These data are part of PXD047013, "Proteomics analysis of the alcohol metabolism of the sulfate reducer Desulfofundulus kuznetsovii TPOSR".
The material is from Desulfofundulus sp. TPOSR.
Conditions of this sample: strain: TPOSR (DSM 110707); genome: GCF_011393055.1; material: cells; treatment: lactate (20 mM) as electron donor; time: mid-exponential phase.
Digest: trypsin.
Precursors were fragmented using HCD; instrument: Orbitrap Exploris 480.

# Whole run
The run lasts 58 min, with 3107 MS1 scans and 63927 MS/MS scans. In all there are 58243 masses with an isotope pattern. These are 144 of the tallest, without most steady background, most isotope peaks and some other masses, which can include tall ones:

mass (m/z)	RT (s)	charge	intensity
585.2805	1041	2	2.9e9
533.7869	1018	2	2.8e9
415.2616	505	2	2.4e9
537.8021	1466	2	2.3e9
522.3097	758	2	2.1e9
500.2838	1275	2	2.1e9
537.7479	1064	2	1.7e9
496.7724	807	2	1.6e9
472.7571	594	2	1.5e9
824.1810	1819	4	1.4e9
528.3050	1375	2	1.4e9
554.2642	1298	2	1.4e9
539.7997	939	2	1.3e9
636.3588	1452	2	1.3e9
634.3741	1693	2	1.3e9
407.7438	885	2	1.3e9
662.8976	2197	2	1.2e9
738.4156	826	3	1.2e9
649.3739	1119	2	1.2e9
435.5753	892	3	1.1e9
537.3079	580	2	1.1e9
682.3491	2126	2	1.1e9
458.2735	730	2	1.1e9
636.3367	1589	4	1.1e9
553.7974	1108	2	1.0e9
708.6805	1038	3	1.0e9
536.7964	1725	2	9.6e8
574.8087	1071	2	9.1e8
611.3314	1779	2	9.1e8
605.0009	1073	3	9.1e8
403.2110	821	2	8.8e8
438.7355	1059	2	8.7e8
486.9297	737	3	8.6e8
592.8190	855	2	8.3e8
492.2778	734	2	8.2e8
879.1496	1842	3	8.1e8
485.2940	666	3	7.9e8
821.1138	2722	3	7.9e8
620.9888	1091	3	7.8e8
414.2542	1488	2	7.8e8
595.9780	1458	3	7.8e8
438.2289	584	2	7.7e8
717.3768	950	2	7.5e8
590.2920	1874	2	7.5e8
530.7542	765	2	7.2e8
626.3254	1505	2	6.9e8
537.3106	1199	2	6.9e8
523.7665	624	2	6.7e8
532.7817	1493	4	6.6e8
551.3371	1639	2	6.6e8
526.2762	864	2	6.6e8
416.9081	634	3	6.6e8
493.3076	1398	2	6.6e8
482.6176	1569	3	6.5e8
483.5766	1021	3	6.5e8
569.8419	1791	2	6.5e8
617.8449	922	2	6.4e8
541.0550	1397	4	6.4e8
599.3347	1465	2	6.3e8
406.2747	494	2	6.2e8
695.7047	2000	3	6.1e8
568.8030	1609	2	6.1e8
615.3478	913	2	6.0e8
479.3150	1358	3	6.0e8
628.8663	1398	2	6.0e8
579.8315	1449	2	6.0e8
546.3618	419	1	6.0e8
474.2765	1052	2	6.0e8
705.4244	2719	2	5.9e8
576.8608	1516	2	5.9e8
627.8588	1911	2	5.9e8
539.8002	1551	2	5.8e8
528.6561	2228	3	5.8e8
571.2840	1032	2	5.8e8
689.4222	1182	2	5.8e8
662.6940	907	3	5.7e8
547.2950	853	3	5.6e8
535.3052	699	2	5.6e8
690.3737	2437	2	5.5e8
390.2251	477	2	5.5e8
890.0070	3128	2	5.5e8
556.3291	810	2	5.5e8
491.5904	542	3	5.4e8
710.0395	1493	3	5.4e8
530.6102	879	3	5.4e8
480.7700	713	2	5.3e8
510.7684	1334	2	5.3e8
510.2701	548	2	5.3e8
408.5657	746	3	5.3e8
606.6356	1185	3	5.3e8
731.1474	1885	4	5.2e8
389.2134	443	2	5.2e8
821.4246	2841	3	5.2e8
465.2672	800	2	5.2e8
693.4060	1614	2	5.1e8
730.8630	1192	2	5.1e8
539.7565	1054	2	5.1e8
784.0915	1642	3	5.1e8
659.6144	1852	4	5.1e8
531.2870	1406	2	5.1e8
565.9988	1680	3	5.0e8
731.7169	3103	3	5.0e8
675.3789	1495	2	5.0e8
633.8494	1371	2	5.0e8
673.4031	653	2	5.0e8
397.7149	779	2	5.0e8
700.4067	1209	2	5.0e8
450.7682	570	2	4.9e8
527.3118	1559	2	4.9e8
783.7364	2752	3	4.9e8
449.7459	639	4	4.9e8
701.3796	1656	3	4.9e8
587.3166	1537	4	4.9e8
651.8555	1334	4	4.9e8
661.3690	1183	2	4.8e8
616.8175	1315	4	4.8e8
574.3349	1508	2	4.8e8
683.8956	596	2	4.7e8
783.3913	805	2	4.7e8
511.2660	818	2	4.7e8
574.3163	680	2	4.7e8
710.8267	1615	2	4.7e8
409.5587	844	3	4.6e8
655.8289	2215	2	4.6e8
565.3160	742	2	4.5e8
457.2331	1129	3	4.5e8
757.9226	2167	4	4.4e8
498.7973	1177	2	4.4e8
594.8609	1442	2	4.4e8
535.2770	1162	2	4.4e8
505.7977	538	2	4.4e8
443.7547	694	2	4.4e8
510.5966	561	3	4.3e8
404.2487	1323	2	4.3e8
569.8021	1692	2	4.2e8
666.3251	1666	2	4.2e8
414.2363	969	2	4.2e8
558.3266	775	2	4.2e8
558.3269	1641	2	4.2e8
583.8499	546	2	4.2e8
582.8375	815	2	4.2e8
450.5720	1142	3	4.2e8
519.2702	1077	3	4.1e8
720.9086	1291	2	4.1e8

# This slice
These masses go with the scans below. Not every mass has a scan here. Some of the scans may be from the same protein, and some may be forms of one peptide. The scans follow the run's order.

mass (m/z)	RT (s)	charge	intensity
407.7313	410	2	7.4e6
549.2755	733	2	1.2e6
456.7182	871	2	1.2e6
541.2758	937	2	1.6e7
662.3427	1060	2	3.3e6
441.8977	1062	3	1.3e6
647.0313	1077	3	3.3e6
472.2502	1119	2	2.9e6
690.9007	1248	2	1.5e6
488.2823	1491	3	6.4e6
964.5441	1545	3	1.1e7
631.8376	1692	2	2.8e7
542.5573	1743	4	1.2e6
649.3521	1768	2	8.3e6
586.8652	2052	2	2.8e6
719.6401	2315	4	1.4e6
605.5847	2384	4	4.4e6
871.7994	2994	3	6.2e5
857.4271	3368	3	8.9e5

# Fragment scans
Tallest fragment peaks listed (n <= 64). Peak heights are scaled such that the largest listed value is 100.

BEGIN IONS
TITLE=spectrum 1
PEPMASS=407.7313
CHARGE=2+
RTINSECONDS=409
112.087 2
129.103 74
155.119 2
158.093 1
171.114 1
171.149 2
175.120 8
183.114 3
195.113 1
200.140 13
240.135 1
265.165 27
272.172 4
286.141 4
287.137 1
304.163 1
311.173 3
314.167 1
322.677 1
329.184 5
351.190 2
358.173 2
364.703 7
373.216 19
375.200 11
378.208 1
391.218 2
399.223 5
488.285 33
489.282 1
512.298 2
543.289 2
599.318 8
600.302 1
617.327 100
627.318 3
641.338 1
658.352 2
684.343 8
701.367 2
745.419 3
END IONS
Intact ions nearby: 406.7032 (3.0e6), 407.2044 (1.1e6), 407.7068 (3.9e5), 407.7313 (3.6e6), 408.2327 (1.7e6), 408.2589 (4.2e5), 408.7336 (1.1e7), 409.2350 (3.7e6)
Explained peaks:
y1	175.120
y2	272.172
y4^2	265.165
y5^2	322.677
y6	701.367
y6^2	351.190
b2	171.114
b3	286.141
b5	543.289
y1-NH3	158.093
y4-NH3	512.298
y5-NH3	627.318
y5-NH3^2	314.167
y6-NH3	684.343
parent-NH3^2	399.223
imm R-NH3	112.087
Candidate peptides: {"LGDTRPR": "95%"}
Source protein: Transcriptional regulator containing PAS, AAA-type ATPase, and DNA-binding Fis domains (SAMN02745219_03001, A0A1M6KYL2, Desulfofundulus thermosubterraneus)

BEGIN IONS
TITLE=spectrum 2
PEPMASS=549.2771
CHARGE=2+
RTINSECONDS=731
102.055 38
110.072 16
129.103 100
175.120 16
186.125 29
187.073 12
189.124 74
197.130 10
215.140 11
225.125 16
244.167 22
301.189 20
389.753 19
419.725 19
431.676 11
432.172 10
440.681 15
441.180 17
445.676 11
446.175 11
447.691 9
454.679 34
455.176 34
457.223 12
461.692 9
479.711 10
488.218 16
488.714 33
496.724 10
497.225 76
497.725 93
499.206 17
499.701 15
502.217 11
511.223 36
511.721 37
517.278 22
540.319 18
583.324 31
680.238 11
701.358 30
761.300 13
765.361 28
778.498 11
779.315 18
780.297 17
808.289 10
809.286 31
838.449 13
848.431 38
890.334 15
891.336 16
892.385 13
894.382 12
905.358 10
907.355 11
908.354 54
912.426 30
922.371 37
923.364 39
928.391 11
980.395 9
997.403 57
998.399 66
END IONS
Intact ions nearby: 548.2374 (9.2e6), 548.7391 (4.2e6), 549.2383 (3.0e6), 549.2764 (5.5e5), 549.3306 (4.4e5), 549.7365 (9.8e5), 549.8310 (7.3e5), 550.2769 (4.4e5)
Explained peaks:
y1	175.120
y7	765.361
y8	912.426
b2	186.125
y7-CH4SO	701.358
y8-CH4SO	848.431
parent-CH4SO^2	517.278
imm E	102.055
Candidate peptides: {"GKFGEGSIM[+15.9949]R": "90%"}
Source protein: Protein RecA (recA, A0A1M6KZH3, Desulfofundulus thermosubterraneus)

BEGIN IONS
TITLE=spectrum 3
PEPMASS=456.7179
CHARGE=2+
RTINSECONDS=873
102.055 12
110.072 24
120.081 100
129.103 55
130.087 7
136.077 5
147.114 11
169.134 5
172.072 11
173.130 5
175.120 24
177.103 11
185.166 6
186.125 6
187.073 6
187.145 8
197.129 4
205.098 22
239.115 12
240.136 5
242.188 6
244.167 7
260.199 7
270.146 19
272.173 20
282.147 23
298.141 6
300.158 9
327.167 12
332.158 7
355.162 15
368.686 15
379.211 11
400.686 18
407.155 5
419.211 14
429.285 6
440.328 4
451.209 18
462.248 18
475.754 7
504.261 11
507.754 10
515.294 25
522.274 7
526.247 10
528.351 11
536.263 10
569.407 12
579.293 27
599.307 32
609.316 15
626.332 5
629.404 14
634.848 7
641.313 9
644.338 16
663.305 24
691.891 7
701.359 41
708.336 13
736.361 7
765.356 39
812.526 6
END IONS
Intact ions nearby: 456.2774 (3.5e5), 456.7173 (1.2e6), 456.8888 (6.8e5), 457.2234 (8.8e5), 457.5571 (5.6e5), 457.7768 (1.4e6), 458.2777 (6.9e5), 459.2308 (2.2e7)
Explained peaks:
y1	175.120
y4	522.274
y5	579.293
y6	708.336
y7	765.356
b2	205.098
y4-H2O	504.261
y5-CH4SO	515.294
y6-CH4SO	644.338
y7-CH4SO	701.359
a2	177.103
imm E	102.055
imm F	120.081
Candidate peptides: {"FGEGSIM[+15.9949]R": "99%"}
Source protein: Protein RecA (recA, A0A1M6KZH3, Desulfofundulus thermosubterraneus)

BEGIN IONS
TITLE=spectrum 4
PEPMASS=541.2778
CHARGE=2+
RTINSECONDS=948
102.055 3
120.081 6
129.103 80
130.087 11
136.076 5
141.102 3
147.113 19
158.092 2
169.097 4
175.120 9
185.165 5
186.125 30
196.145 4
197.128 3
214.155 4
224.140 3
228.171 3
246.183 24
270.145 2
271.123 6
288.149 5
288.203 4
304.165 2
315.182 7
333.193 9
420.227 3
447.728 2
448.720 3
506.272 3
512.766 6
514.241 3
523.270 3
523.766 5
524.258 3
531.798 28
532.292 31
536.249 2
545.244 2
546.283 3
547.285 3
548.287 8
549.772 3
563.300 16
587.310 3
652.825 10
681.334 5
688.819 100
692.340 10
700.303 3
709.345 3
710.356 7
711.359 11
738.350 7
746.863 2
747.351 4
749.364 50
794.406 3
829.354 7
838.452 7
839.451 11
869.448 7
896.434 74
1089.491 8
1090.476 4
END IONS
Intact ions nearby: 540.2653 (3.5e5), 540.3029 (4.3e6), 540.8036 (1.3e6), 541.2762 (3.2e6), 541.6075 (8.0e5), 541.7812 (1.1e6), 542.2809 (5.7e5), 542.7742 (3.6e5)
Compared with scan 2, the neutral mass is about 16.00 Da lighter. The peaks in common include that scan's b2 and y1. Moved by the same mass: that scan's y7 to 749.364, y8 to 896.434.
Explained peaks:
y1	175.120
y4	506.272
y5	563.300
y6	692.340
y7	749.364
y8	896.434
y8^2	448.720
y9^2	512.766
b2	186.125
b3	333.193
y1-NH3	158.092
y2-H2O	288.149
b2-NH3	169.097
b3-H2O	315.182
imm E	102.055
imm F	120.081
Candidate peptides: {"GKFGEGSIMR": "99%"}
Source protein: Protein RecA (recA, A0A1M6KZH3, Desulfofundulus thermosubterraneus)

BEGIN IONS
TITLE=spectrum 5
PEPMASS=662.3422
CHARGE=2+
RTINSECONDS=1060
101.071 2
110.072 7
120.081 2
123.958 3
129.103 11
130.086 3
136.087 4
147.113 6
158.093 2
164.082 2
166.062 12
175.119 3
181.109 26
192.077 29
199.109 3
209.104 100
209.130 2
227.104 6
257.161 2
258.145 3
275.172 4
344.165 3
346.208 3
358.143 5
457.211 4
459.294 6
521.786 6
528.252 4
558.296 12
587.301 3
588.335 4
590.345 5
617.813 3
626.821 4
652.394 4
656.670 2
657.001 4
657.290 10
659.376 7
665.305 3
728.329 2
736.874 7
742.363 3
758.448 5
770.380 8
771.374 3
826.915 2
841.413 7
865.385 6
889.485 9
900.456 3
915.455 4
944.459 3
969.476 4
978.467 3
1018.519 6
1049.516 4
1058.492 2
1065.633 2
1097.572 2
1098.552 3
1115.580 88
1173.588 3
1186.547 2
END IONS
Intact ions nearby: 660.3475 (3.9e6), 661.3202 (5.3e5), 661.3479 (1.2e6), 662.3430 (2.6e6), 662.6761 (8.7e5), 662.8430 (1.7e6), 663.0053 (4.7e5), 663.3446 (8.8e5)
Explained peaks:
y1	147.113
y2	275.172
y3	346.208
y4	459.294
y5	588.335
y6	659.376
y7	758.448
y8	889.485
y9	1018.519
y10	1115.580
y10^2	558.296
y11^2	626.821
b2	209.104
b6	665.305
b8	865.385
b9	978.467
b10	1049.516
y1-H2O	129.103
y1-NH3	130.086
y2-H2O	257.161
y2-NH3	258.145
y10-H2O	1097.572
y10-NH3	1098.552
y11-H2O^2	617.813
a2	181.109
PE-CO internal	199.109
PE internal	227.104
PEM internal	358.143
PEMV internal	457.211
PEMVA internal	528.252
PEMVAE internal	657.290
imm Q	101.071
imm H	110.072
Candidate peptides: {"AHPEMVAELAQK": "99%"}
Source protein: Protein RecA (recA, A0A1M6KZH3, Desulfofundulus thermosubterraneus)

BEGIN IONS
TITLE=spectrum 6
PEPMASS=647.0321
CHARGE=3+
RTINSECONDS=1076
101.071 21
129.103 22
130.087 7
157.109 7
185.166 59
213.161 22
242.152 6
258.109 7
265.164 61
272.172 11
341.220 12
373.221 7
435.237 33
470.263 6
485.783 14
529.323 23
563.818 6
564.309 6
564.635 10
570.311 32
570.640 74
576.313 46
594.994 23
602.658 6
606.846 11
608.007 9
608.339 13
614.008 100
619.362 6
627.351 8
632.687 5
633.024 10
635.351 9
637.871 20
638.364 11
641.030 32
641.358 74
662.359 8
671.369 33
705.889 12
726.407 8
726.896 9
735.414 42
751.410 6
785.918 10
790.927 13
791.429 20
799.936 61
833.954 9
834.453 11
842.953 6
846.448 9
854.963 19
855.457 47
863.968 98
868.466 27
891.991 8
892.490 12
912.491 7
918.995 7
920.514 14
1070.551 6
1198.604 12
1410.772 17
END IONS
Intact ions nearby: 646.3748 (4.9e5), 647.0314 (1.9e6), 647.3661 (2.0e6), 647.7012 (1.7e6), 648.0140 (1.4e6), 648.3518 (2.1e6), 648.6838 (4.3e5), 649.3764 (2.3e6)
Compared with scan 1, the neutral mass is about 1124.63 Da heavier. Shared peaks include that scan's y2 and y4^2. Moved by the same mass: scan 1's b3 to 1410.772 (b12 here).
Explained peaks:
y2	272.172
y4	529.323
y4^2	265.164
y8^2	485.783
y10^2	606.846
y11^2	671.369
y12^2	735.414
y13^2	799.936
y14^2	863.968
y14^3	576.313
y15^2	920.514
y15^3	614.008
b2	213.161
b3	341.220
b4	470.263
b12	1410.772
b12^2	705.889
b14^2	834.453
y1-H2O	157.109
y11-H2O^2	662.359
y12-H2O^2	726.407
y12-NH3^2	726.896
y13-H2O^2	790.927
y13-NH3^2	791.429
y14-H2O^2	854.963
y14-NH3^2	855.457
a2	185.166
parent-H2O^3	641.030
parent-NH3^3	641.358
LQ internal	242.152
QE internal	258.109
imm Q	101.071
Candidate peptides: {"VLQEKEIERLGDTRPR": "99%"}
Source protein: Transcriptional regulator containing PAS, AAA-type ATPase, and DNA-binding Fis domains (SAMN02745219_03001, A0A1M6KYL2, Desulfofundulus thermosubterraneus)

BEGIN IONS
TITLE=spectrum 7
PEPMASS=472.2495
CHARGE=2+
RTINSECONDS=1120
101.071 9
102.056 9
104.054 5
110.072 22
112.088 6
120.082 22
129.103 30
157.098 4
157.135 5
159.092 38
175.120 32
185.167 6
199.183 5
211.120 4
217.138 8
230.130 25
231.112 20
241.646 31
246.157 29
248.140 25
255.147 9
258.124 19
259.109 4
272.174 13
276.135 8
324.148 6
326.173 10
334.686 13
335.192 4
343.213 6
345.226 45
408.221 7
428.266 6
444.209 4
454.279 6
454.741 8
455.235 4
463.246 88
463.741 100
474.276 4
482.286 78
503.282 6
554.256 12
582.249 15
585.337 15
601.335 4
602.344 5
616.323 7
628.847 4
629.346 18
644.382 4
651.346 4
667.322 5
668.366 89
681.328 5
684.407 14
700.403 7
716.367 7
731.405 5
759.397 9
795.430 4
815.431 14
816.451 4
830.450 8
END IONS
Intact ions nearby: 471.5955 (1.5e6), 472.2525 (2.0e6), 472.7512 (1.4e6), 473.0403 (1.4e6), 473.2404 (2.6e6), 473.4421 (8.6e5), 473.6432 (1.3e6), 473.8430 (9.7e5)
Explained peaks:
y1	175.120
y2	246.157
y3	345.226
y4	482.286
y4^2	241.646
y5	668.366
y5^2	334.686
y6	815.431
y6^2	408.221
b2	276.135
y5-NH3^2	326.173
b2-H2O	258.124
b2-NH3	259.109
b3-H2O	444.209
b4-NH3	582.249
a1	101.071
a2	248.140
parent-H2O^2	463.246
parent-NH3^2	463.741
WH internal	324.148
imm H	110.072
imm R-NH3	112.088
imm F	120.082
imm W	159.092
Candidate peptides: {"QFWHVAR": "99%"}
Source protein: Glucosyl-3-phosphoglycerate synthase (SAMN02745219_02226, A0A1M6I773, Desulfofundulus thermosubterraneus)

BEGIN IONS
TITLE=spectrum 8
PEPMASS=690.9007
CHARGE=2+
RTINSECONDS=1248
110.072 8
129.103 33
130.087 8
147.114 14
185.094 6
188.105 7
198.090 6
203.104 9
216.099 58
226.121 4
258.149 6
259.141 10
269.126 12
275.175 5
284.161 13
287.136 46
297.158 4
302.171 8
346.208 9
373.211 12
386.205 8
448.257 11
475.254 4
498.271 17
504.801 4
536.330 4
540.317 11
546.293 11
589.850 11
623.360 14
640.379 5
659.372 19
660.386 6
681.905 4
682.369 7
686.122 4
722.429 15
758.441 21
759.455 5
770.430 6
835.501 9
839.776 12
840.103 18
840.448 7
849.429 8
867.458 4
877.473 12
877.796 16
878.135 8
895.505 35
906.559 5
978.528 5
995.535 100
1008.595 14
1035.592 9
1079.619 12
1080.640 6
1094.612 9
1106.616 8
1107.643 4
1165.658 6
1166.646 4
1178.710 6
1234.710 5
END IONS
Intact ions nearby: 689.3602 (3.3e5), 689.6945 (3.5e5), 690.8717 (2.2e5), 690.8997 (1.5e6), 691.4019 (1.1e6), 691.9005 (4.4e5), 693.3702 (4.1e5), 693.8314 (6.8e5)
Explained peaks:
y1	147.114
y2	275.175
y3	346.208
y4	475.254
y5	546.293
y6	659.372
y7	758.441
y8	895.505
y8^2	448.257
y9	1008.595
y9^2	504.801
y10	1079.619
y10^2	540.317
y11	1178.710
y11^2	589.850
y12^2	640.379
b2	203.104
b3	302.171
b4	373.211
b6	623.360
b7	722.429
b8	835.501
b9	906.559
b10	1035.592
b11	1106.616
b12	1234.710
y1-H2O	129.103
y1-NH3	130.087
y2-NH3	258.149
y8-H2O	877.473
b2-H2O	185.094
b3-H2O	284.161
parent-H2O^2	681.905
imm H	110.072
Candidate peptides: {"TTVALHVIAEAQK": "99%"}
Source protein: Protein RecA (recA, A0A1M6KZH3, Desulfofundulus thermosubterraneus)

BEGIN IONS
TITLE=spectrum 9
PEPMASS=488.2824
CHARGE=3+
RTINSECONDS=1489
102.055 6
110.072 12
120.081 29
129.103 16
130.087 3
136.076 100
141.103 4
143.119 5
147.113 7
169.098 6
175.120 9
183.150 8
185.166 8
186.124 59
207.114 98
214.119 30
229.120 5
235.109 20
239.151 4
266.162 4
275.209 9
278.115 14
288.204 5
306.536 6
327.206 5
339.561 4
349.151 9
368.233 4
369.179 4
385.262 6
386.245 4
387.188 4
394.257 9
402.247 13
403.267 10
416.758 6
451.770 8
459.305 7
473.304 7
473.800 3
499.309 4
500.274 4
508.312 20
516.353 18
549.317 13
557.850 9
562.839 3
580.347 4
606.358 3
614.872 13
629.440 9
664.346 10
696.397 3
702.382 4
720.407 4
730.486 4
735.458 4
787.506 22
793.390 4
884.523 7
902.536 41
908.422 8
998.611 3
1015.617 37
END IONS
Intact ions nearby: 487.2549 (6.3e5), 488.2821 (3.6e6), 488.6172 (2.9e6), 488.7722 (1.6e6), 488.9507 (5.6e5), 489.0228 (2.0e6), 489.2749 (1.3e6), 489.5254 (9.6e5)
Explained peaks: none
Candidate peptides: no confident match

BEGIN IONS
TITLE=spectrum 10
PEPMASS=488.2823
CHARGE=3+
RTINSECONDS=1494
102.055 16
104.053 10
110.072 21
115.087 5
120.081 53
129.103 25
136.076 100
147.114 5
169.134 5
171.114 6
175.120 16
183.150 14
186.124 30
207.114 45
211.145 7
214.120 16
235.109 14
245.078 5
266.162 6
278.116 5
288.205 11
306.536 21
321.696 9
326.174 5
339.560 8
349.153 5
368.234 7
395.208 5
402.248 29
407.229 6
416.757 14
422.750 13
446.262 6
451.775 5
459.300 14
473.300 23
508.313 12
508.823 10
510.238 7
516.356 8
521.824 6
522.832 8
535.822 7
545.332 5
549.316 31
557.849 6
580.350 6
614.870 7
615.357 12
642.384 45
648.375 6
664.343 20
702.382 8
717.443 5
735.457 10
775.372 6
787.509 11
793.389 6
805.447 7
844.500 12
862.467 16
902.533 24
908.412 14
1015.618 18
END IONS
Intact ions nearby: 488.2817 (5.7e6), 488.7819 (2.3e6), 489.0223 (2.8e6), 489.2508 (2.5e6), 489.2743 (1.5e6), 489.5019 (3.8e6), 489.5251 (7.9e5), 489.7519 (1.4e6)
Explained peaks:
y1	147.114
y4	516.356
y8	902.533
y8^2	451.775
y9	1015.618
y9^2	508.313
y10^2	557.849
y11^2	614.870
b2	235.109
b3	349.153
y1-H2O	129.103
a2	207.114
imm Y	136.076
Candidate peptides: {"AYNVLD[+14.0157]GTVIQKK": "45%", "AYNVLDGTVIQK[+14.0157]K": "10%", "other": "45%"}
Too few site-determining ions to place the modification firmly.
Source protein: Transcriptional regulator containing PAS, AAA-type ATPase, and DNA-binding Fis domains (SAMN02745219_03001, A0A1M6KYL2, Desulfofundulus thermosubterraneus), if the peptide is right

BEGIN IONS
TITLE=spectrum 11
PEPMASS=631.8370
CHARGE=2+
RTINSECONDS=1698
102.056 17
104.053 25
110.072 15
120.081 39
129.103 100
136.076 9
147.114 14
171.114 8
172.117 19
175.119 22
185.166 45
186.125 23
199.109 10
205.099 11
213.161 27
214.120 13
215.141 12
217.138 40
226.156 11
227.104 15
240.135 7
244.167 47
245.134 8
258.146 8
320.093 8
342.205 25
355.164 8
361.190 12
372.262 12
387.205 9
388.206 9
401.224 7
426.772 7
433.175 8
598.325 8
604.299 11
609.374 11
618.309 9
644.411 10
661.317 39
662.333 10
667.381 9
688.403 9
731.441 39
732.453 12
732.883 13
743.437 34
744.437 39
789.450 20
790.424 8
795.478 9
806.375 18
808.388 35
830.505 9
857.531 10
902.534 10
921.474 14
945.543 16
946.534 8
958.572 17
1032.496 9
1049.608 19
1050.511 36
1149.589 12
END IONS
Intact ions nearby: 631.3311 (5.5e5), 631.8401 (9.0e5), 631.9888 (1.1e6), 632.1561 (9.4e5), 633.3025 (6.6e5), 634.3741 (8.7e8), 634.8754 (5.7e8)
Explained peaks:
y1	147.114
y6	604.299
y7	661.317
y8	808.388
y9	921.474
y10	1050.511
y11	1149.589
b2	213.161
b3	342.205
y1-H2O	129.103
y2-H2O	186.125
a2	185.166
imm E	102.056
imm F	120.081
Candidate peptides: {"IVELFGPESSGK": "99%"}
Source protein: Protein RecA (recA, A0A1M6KZH3, Desulfofundulus thermosubterraneus)

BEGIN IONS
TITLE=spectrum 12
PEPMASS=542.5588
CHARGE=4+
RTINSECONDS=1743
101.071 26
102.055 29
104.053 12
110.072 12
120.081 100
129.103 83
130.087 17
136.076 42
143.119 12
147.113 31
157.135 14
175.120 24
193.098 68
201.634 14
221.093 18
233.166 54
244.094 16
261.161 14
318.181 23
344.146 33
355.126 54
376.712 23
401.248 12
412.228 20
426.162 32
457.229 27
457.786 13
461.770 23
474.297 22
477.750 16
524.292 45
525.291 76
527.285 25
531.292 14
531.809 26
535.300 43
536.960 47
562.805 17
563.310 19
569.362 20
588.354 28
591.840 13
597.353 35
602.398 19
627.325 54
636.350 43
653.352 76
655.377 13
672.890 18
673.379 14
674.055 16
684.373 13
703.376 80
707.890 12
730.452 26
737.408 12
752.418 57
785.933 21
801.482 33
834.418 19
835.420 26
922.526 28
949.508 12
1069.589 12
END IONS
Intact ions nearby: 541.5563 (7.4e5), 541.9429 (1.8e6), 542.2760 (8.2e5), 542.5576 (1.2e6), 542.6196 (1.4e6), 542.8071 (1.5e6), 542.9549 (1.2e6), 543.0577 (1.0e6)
Explained peaks:
y1	147.113
y4	474.297
y5	602.398
y6	730.452
y7	801.482
y7^2	401.248
y8^2	457.786
y12^2	672.890
y13^2	737.408
y14^2	785.933
y14^3	524.292
y17^3	636.350
y18^3	674.055
b2	261.161
b5	597.353
b7^2	412.228
b8^2	477.750
b9^2	527.285
b10^2	562.805
b11^2	627.325
y1-H2O	129.103
y1-NH3	130.087
a2	233.166
a5	569.362
imm Q	101.071
imm E	102.055
imm M	104.053
imm H	110.072
imm F	120.081
b10^2 13C	563.310
Candidate peptides: {"FLKAHPEMVAELAQKVVEK": "99%"}
Source protein: Protein RecA (recA, A0A1M6KZH3, Desulfofundulus thermosubterraneus)

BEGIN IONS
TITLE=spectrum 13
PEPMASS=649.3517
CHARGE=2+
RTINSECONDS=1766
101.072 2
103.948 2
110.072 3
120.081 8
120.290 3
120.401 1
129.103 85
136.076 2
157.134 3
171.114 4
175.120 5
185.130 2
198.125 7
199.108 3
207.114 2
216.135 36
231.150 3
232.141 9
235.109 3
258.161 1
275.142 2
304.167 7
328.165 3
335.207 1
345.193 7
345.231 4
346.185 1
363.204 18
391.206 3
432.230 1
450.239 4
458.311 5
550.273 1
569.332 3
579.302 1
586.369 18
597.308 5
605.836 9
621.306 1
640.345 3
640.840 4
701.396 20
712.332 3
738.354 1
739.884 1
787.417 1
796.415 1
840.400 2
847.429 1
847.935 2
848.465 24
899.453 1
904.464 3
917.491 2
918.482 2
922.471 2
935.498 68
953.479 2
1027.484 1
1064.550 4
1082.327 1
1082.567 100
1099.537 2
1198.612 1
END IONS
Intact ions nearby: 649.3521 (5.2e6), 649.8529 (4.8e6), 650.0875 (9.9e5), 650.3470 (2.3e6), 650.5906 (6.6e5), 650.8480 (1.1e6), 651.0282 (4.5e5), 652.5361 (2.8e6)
Explained peaks:
y1	175.120
y2	232.141
y4	458.311
y5	586.369
y6	701.396
y7	848.465
y8	935.498
y9	1082.567
y10^2	605.836
b2	216.135
b3	363.204
b4	450.239
b5	597.308
b6	712.332
b7	840.400
b8	953.479
y8-H2O	917.491
y9-H2O	1064.550
b2-H2O	198.125
b2-NH3	199.108
b3-H2O	345.193
b4-H2O	432.230
a3	335.207
parent-H2O^2	640.345
parent-NH3^2	640.840
IG internal	171.114
FS-CO internal	207.114
FS internal	235.109
imm Q	101.072
imm F	120.081
Candidate peptides: {"SKFSFDQIIGR": "99%"}
Source protein: Transcriptional regulator containing PAS, AAA-type ATPase, and DNA-binding Fis domains (SAMN02745219_03001, A0A1M6KYL2, Desulfofundulus thermosubterraneus)

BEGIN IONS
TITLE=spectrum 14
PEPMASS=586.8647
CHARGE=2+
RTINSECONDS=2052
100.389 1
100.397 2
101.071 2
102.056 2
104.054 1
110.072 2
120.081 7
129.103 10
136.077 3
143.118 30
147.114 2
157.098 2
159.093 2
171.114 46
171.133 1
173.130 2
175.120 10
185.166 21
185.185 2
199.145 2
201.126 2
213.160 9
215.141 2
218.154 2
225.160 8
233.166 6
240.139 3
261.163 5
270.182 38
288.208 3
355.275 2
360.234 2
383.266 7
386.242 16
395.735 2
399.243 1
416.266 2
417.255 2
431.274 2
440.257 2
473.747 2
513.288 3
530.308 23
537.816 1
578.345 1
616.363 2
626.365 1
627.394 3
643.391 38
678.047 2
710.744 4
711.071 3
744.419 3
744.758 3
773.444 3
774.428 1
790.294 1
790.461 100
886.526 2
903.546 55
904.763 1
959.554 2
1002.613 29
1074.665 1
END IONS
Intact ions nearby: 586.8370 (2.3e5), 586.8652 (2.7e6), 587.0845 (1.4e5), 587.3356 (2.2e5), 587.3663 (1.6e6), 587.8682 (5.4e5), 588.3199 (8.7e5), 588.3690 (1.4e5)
Explained peaks:
y1	175.120
y2	288.208
y3	416.266
y4	530.308
y5	643.391
y6	790.461
y6^2	395.735
y7	903.546
y8	1002.613
b2	171.114
b3	270.182
b4	383.266
y5-NH3	626.365
y7-NH3	886.526
a2	143.118
parent-NH3^2	578.345
VI-CO internal	185.166
VV internal	199.145
VI internal	213.160
IF-CO internal	233.166
IF internal	261.163
imm Q	101.071
imm F	120.081
Candidate peptides: {"AVVIFINQLR": "99%"}
Source protein: Protein RecA (recA, A0A1M6KZH3, Desulfofundulus thermosubterraneus)

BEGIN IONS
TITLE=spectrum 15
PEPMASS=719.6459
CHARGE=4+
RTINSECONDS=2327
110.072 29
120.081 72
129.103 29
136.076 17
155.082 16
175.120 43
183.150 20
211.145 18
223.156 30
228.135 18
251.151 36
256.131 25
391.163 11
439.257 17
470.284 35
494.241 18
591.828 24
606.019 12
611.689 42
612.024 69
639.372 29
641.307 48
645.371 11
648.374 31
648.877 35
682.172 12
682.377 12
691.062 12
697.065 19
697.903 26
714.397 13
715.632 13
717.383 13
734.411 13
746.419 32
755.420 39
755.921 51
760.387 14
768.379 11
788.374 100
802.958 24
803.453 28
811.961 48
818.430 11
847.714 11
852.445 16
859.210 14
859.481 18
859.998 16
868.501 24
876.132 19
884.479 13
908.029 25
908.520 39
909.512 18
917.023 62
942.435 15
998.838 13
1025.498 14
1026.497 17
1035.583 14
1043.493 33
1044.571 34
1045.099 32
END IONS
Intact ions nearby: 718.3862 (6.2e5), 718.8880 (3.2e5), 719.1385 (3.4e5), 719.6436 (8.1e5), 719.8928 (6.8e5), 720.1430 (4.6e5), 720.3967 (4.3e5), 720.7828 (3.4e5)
Explained peaks:
y1	175.120
y8^2	470.284
y11^2	648.374
y13^2	755.420
y14^2	811.961
y16^3	611.689
y17^3	645.371
b2	251.151
b4	494.241
b5	641.307
b6	788.374
b8	942.435
b9	1043.493
b19^3	717.383
y11-H2O^2	639.372
y13-H2O^2	746.419
y14-H2O^2	802.958
y14-NH3^2	803.453
y15-NH3^2	859.998
y16-H2O^2	908.029
y16-NH3^2	908.520
y19-H2O^2	1035.583
b9-H2O	1025.498
a2	223.156
PG internal	155.082
PL-CO internal	183.150
PL internal	211.145
IN internal	228.135
PGT internal	256.131
NEF internal	391.163
PLLD internal	439.257
imm H	110.072
imm F	120.081
y16^3 13C	612.024
y11^2 13C	648.877
y13^2 13C	755.921
b9-H2O 13C	1026.497
Candidate peptides: {"HINEFFPGTPLLDVLKDGRPQLGRR": "90%"}
Source protein: Transcriptional regulator containing PAS, AAA-type ATPase, and DNA-binding Fis domains (SAMN02745219_03001, A0A1M6KYL2, Desulfofundulus thermosubterraneus)

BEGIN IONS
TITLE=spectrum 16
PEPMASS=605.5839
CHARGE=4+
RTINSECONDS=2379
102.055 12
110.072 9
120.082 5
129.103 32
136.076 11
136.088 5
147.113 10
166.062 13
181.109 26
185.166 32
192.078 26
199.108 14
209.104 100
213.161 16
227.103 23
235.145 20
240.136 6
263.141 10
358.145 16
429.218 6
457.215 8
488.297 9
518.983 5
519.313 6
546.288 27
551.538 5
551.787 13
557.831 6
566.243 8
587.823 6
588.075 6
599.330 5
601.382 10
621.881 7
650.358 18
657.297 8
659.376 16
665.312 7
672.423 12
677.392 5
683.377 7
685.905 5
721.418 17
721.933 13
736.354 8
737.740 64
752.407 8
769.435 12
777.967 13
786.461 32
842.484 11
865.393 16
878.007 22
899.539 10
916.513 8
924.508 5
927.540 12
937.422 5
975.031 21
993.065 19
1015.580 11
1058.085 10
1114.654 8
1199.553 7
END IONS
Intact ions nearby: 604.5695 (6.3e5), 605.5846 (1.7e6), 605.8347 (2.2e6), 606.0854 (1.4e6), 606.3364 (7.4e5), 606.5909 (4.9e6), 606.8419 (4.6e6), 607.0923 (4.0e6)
Compared with scan 5, the neutral mass is about 1095.64 Da heavier. Shared peaks include that scan's b2, b6, b8 and y1.
Explained peaks:
y1	147.113
y6	546.288
y7	659.376
y9	916.513
y10	1015.580
y11	1114.654
y11^2	557.831
y12^2	621.881
y13^2	685.905
y14^2	721.418
y15^2	777.967
y15^3	518.983
y16^2	842.484
y17^2	878.007
y18^2	927.540
y19^2	993.065
y21^3	737.740
y22^4	587.823
b2	209.104
b5	566.243
b6	665.312
b7	736.354
b8	865.393
b14^2	752.407
y1-H2O	129.103
y13-NH3^2	677.392
a2	181.109
PE-CO internal	199.108
PE internal	227.103
PEM internal	358.145
PEMV internal	457.215
PEMVAE internal	657.297
imm E	102.055
imm H	110.072
y15^3 13C	519.313
y22^4 13C	588.075
Candidate peptides: {"AHPEMVAELAQKVVEKIGAEAAK": "99%"}
Source protein: Protein RecA (recA, A0A1M6KZH3, Desulfofundulus thermosubterraneus)

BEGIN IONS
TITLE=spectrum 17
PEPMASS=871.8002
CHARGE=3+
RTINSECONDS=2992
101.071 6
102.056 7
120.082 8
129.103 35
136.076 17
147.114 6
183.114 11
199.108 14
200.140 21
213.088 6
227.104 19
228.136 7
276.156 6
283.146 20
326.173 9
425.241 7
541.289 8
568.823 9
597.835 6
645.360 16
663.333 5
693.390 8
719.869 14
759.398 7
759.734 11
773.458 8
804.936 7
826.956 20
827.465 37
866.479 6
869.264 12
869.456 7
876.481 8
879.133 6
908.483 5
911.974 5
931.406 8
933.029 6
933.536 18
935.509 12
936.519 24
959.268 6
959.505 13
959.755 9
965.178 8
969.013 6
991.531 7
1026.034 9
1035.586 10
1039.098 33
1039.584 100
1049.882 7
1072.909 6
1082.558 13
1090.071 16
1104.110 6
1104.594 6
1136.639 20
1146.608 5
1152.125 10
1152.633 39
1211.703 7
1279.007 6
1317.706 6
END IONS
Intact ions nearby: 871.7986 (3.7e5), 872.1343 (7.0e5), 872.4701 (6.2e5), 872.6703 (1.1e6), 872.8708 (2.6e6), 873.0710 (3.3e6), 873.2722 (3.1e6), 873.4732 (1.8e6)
Explained peaks: none
Candidate peptides: unknown

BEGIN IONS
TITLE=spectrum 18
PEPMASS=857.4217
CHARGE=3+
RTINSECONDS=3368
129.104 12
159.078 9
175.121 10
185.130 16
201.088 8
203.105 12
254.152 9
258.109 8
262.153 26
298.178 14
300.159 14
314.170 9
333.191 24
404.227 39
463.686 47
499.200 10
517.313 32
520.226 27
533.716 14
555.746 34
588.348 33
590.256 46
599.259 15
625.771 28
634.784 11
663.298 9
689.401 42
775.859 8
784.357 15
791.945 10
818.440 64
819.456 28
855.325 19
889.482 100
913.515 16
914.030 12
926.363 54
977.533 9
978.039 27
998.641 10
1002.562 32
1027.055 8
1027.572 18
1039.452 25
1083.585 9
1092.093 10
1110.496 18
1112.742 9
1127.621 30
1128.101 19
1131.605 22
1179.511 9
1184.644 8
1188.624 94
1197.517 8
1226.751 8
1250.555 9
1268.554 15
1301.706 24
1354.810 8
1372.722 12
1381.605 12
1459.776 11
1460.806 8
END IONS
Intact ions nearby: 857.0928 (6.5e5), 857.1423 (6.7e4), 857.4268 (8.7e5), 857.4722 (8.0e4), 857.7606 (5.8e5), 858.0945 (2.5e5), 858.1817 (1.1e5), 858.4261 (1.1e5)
Explained peaks:
y1	175.121
y2	262.153
y3	333.191
y4	404.227
y5	517.313
y6	588.348
y7	689.401
y8	818.440
y9	889.482
y10	1002.562
y11	1131.605
y12	1188.624
y13	1301.706
AGE internal	258.109
ELG internal	300.159
EAL internal	314.170
Candidate peptides: {"NHSDSAGEALASELGELAETALAASR": "99%"}
Source protein: Uncharacterized protein (SAMN02745219_00202, A0A1M6AMB8, Desulfofundulus thermosubterraneus)

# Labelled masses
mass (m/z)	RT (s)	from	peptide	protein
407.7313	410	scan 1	LGDTRPR	Transcriptional regulator containing PAS, AAA-type ATPase, and DNA-binding Fis domains (A0A1M6KYL2)
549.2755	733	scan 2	GKFGEGSIM[+15.9949]R	recA
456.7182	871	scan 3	FGEGSIM[+15.9949]R	recA
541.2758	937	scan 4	GKFGEGSIMR	recA
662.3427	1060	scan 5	AHPEMVAELAQK	recA
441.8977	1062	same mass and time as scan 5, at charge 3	AHPEMVAELAQK	recA
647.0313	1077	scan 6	VLQEKEIERLGDTRPR	Transcriptional regulator containing PAS, AAA-type ATPase, and DNA-binding Fis domains (A0A1M6KYL2)
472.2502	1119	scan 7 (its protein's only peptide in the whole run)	QFWHVAR	Glucosyl-3-phosphoglycerate synthase (A0A1M6I773) (rests on one peptide)
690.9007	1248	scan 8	TTVALHVIAEAQK	recA
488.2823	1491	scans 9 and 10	AYNVLD[+14.0157]GTVIQKK (only a guess)	Transcriptional regulator containing PAS, AAA-type ATPase, and DNA-binding Fis domains (A0A1M6KYL2), if the peptide is right
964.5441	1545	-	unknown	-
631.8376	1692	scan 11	IVELFGPESSGK	recA
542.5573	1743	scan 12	FLKAHPEMVAELAQKVVEK	recA
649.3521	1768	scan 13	SKFSFDQIIGR	Transcriptional regulator containing PAS, AAA-type ATPase, and DNA-binding Fis domains (A0A1M6KYL2)
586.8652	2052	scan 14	AVVIFINQLR	recA
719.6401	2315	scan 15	HINEFFPGTPLLDVLKDGRPQLGRR	Transcriptional regulator containing PAS, AAA-type ATPase, and DNA-binding Fis domains (A0A1M6KYL2)
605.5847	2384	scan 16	AHPEMVAELAQKVVEKIGAEAAK	recA
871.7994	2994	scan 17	unknown	-
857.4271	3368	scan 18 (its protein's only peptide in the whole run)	NHSDSAGEALASELGELAETALAASR	Uncharacterized protein (A0A1M6AMB8) (rests on one peptide)

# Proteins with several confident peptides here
- Scans 1, 6, 13 and 15: 4 peptides of Transcriptional regulator containing PAS, AAA-type ATPase, and DNA-binding Fis domains (SAMN02745219_03001, A0A1M6KYL2, Desulfofundulus thermosubterraneus). These scans cover residues 57-81, 267-277 and 390-405 of its 584 residues. Scan 10 may belong here too.
- Scans 2, 3, 4, 5, 8, 11, 12, 14 and 16: 8 peptides of Protein RecA (recA, A0A1M6KZH3, Desulfofundulus thermosubterraneus). These scans cover residues 25-34, 67-91, 193-202 and 317-342 of its 364 residues.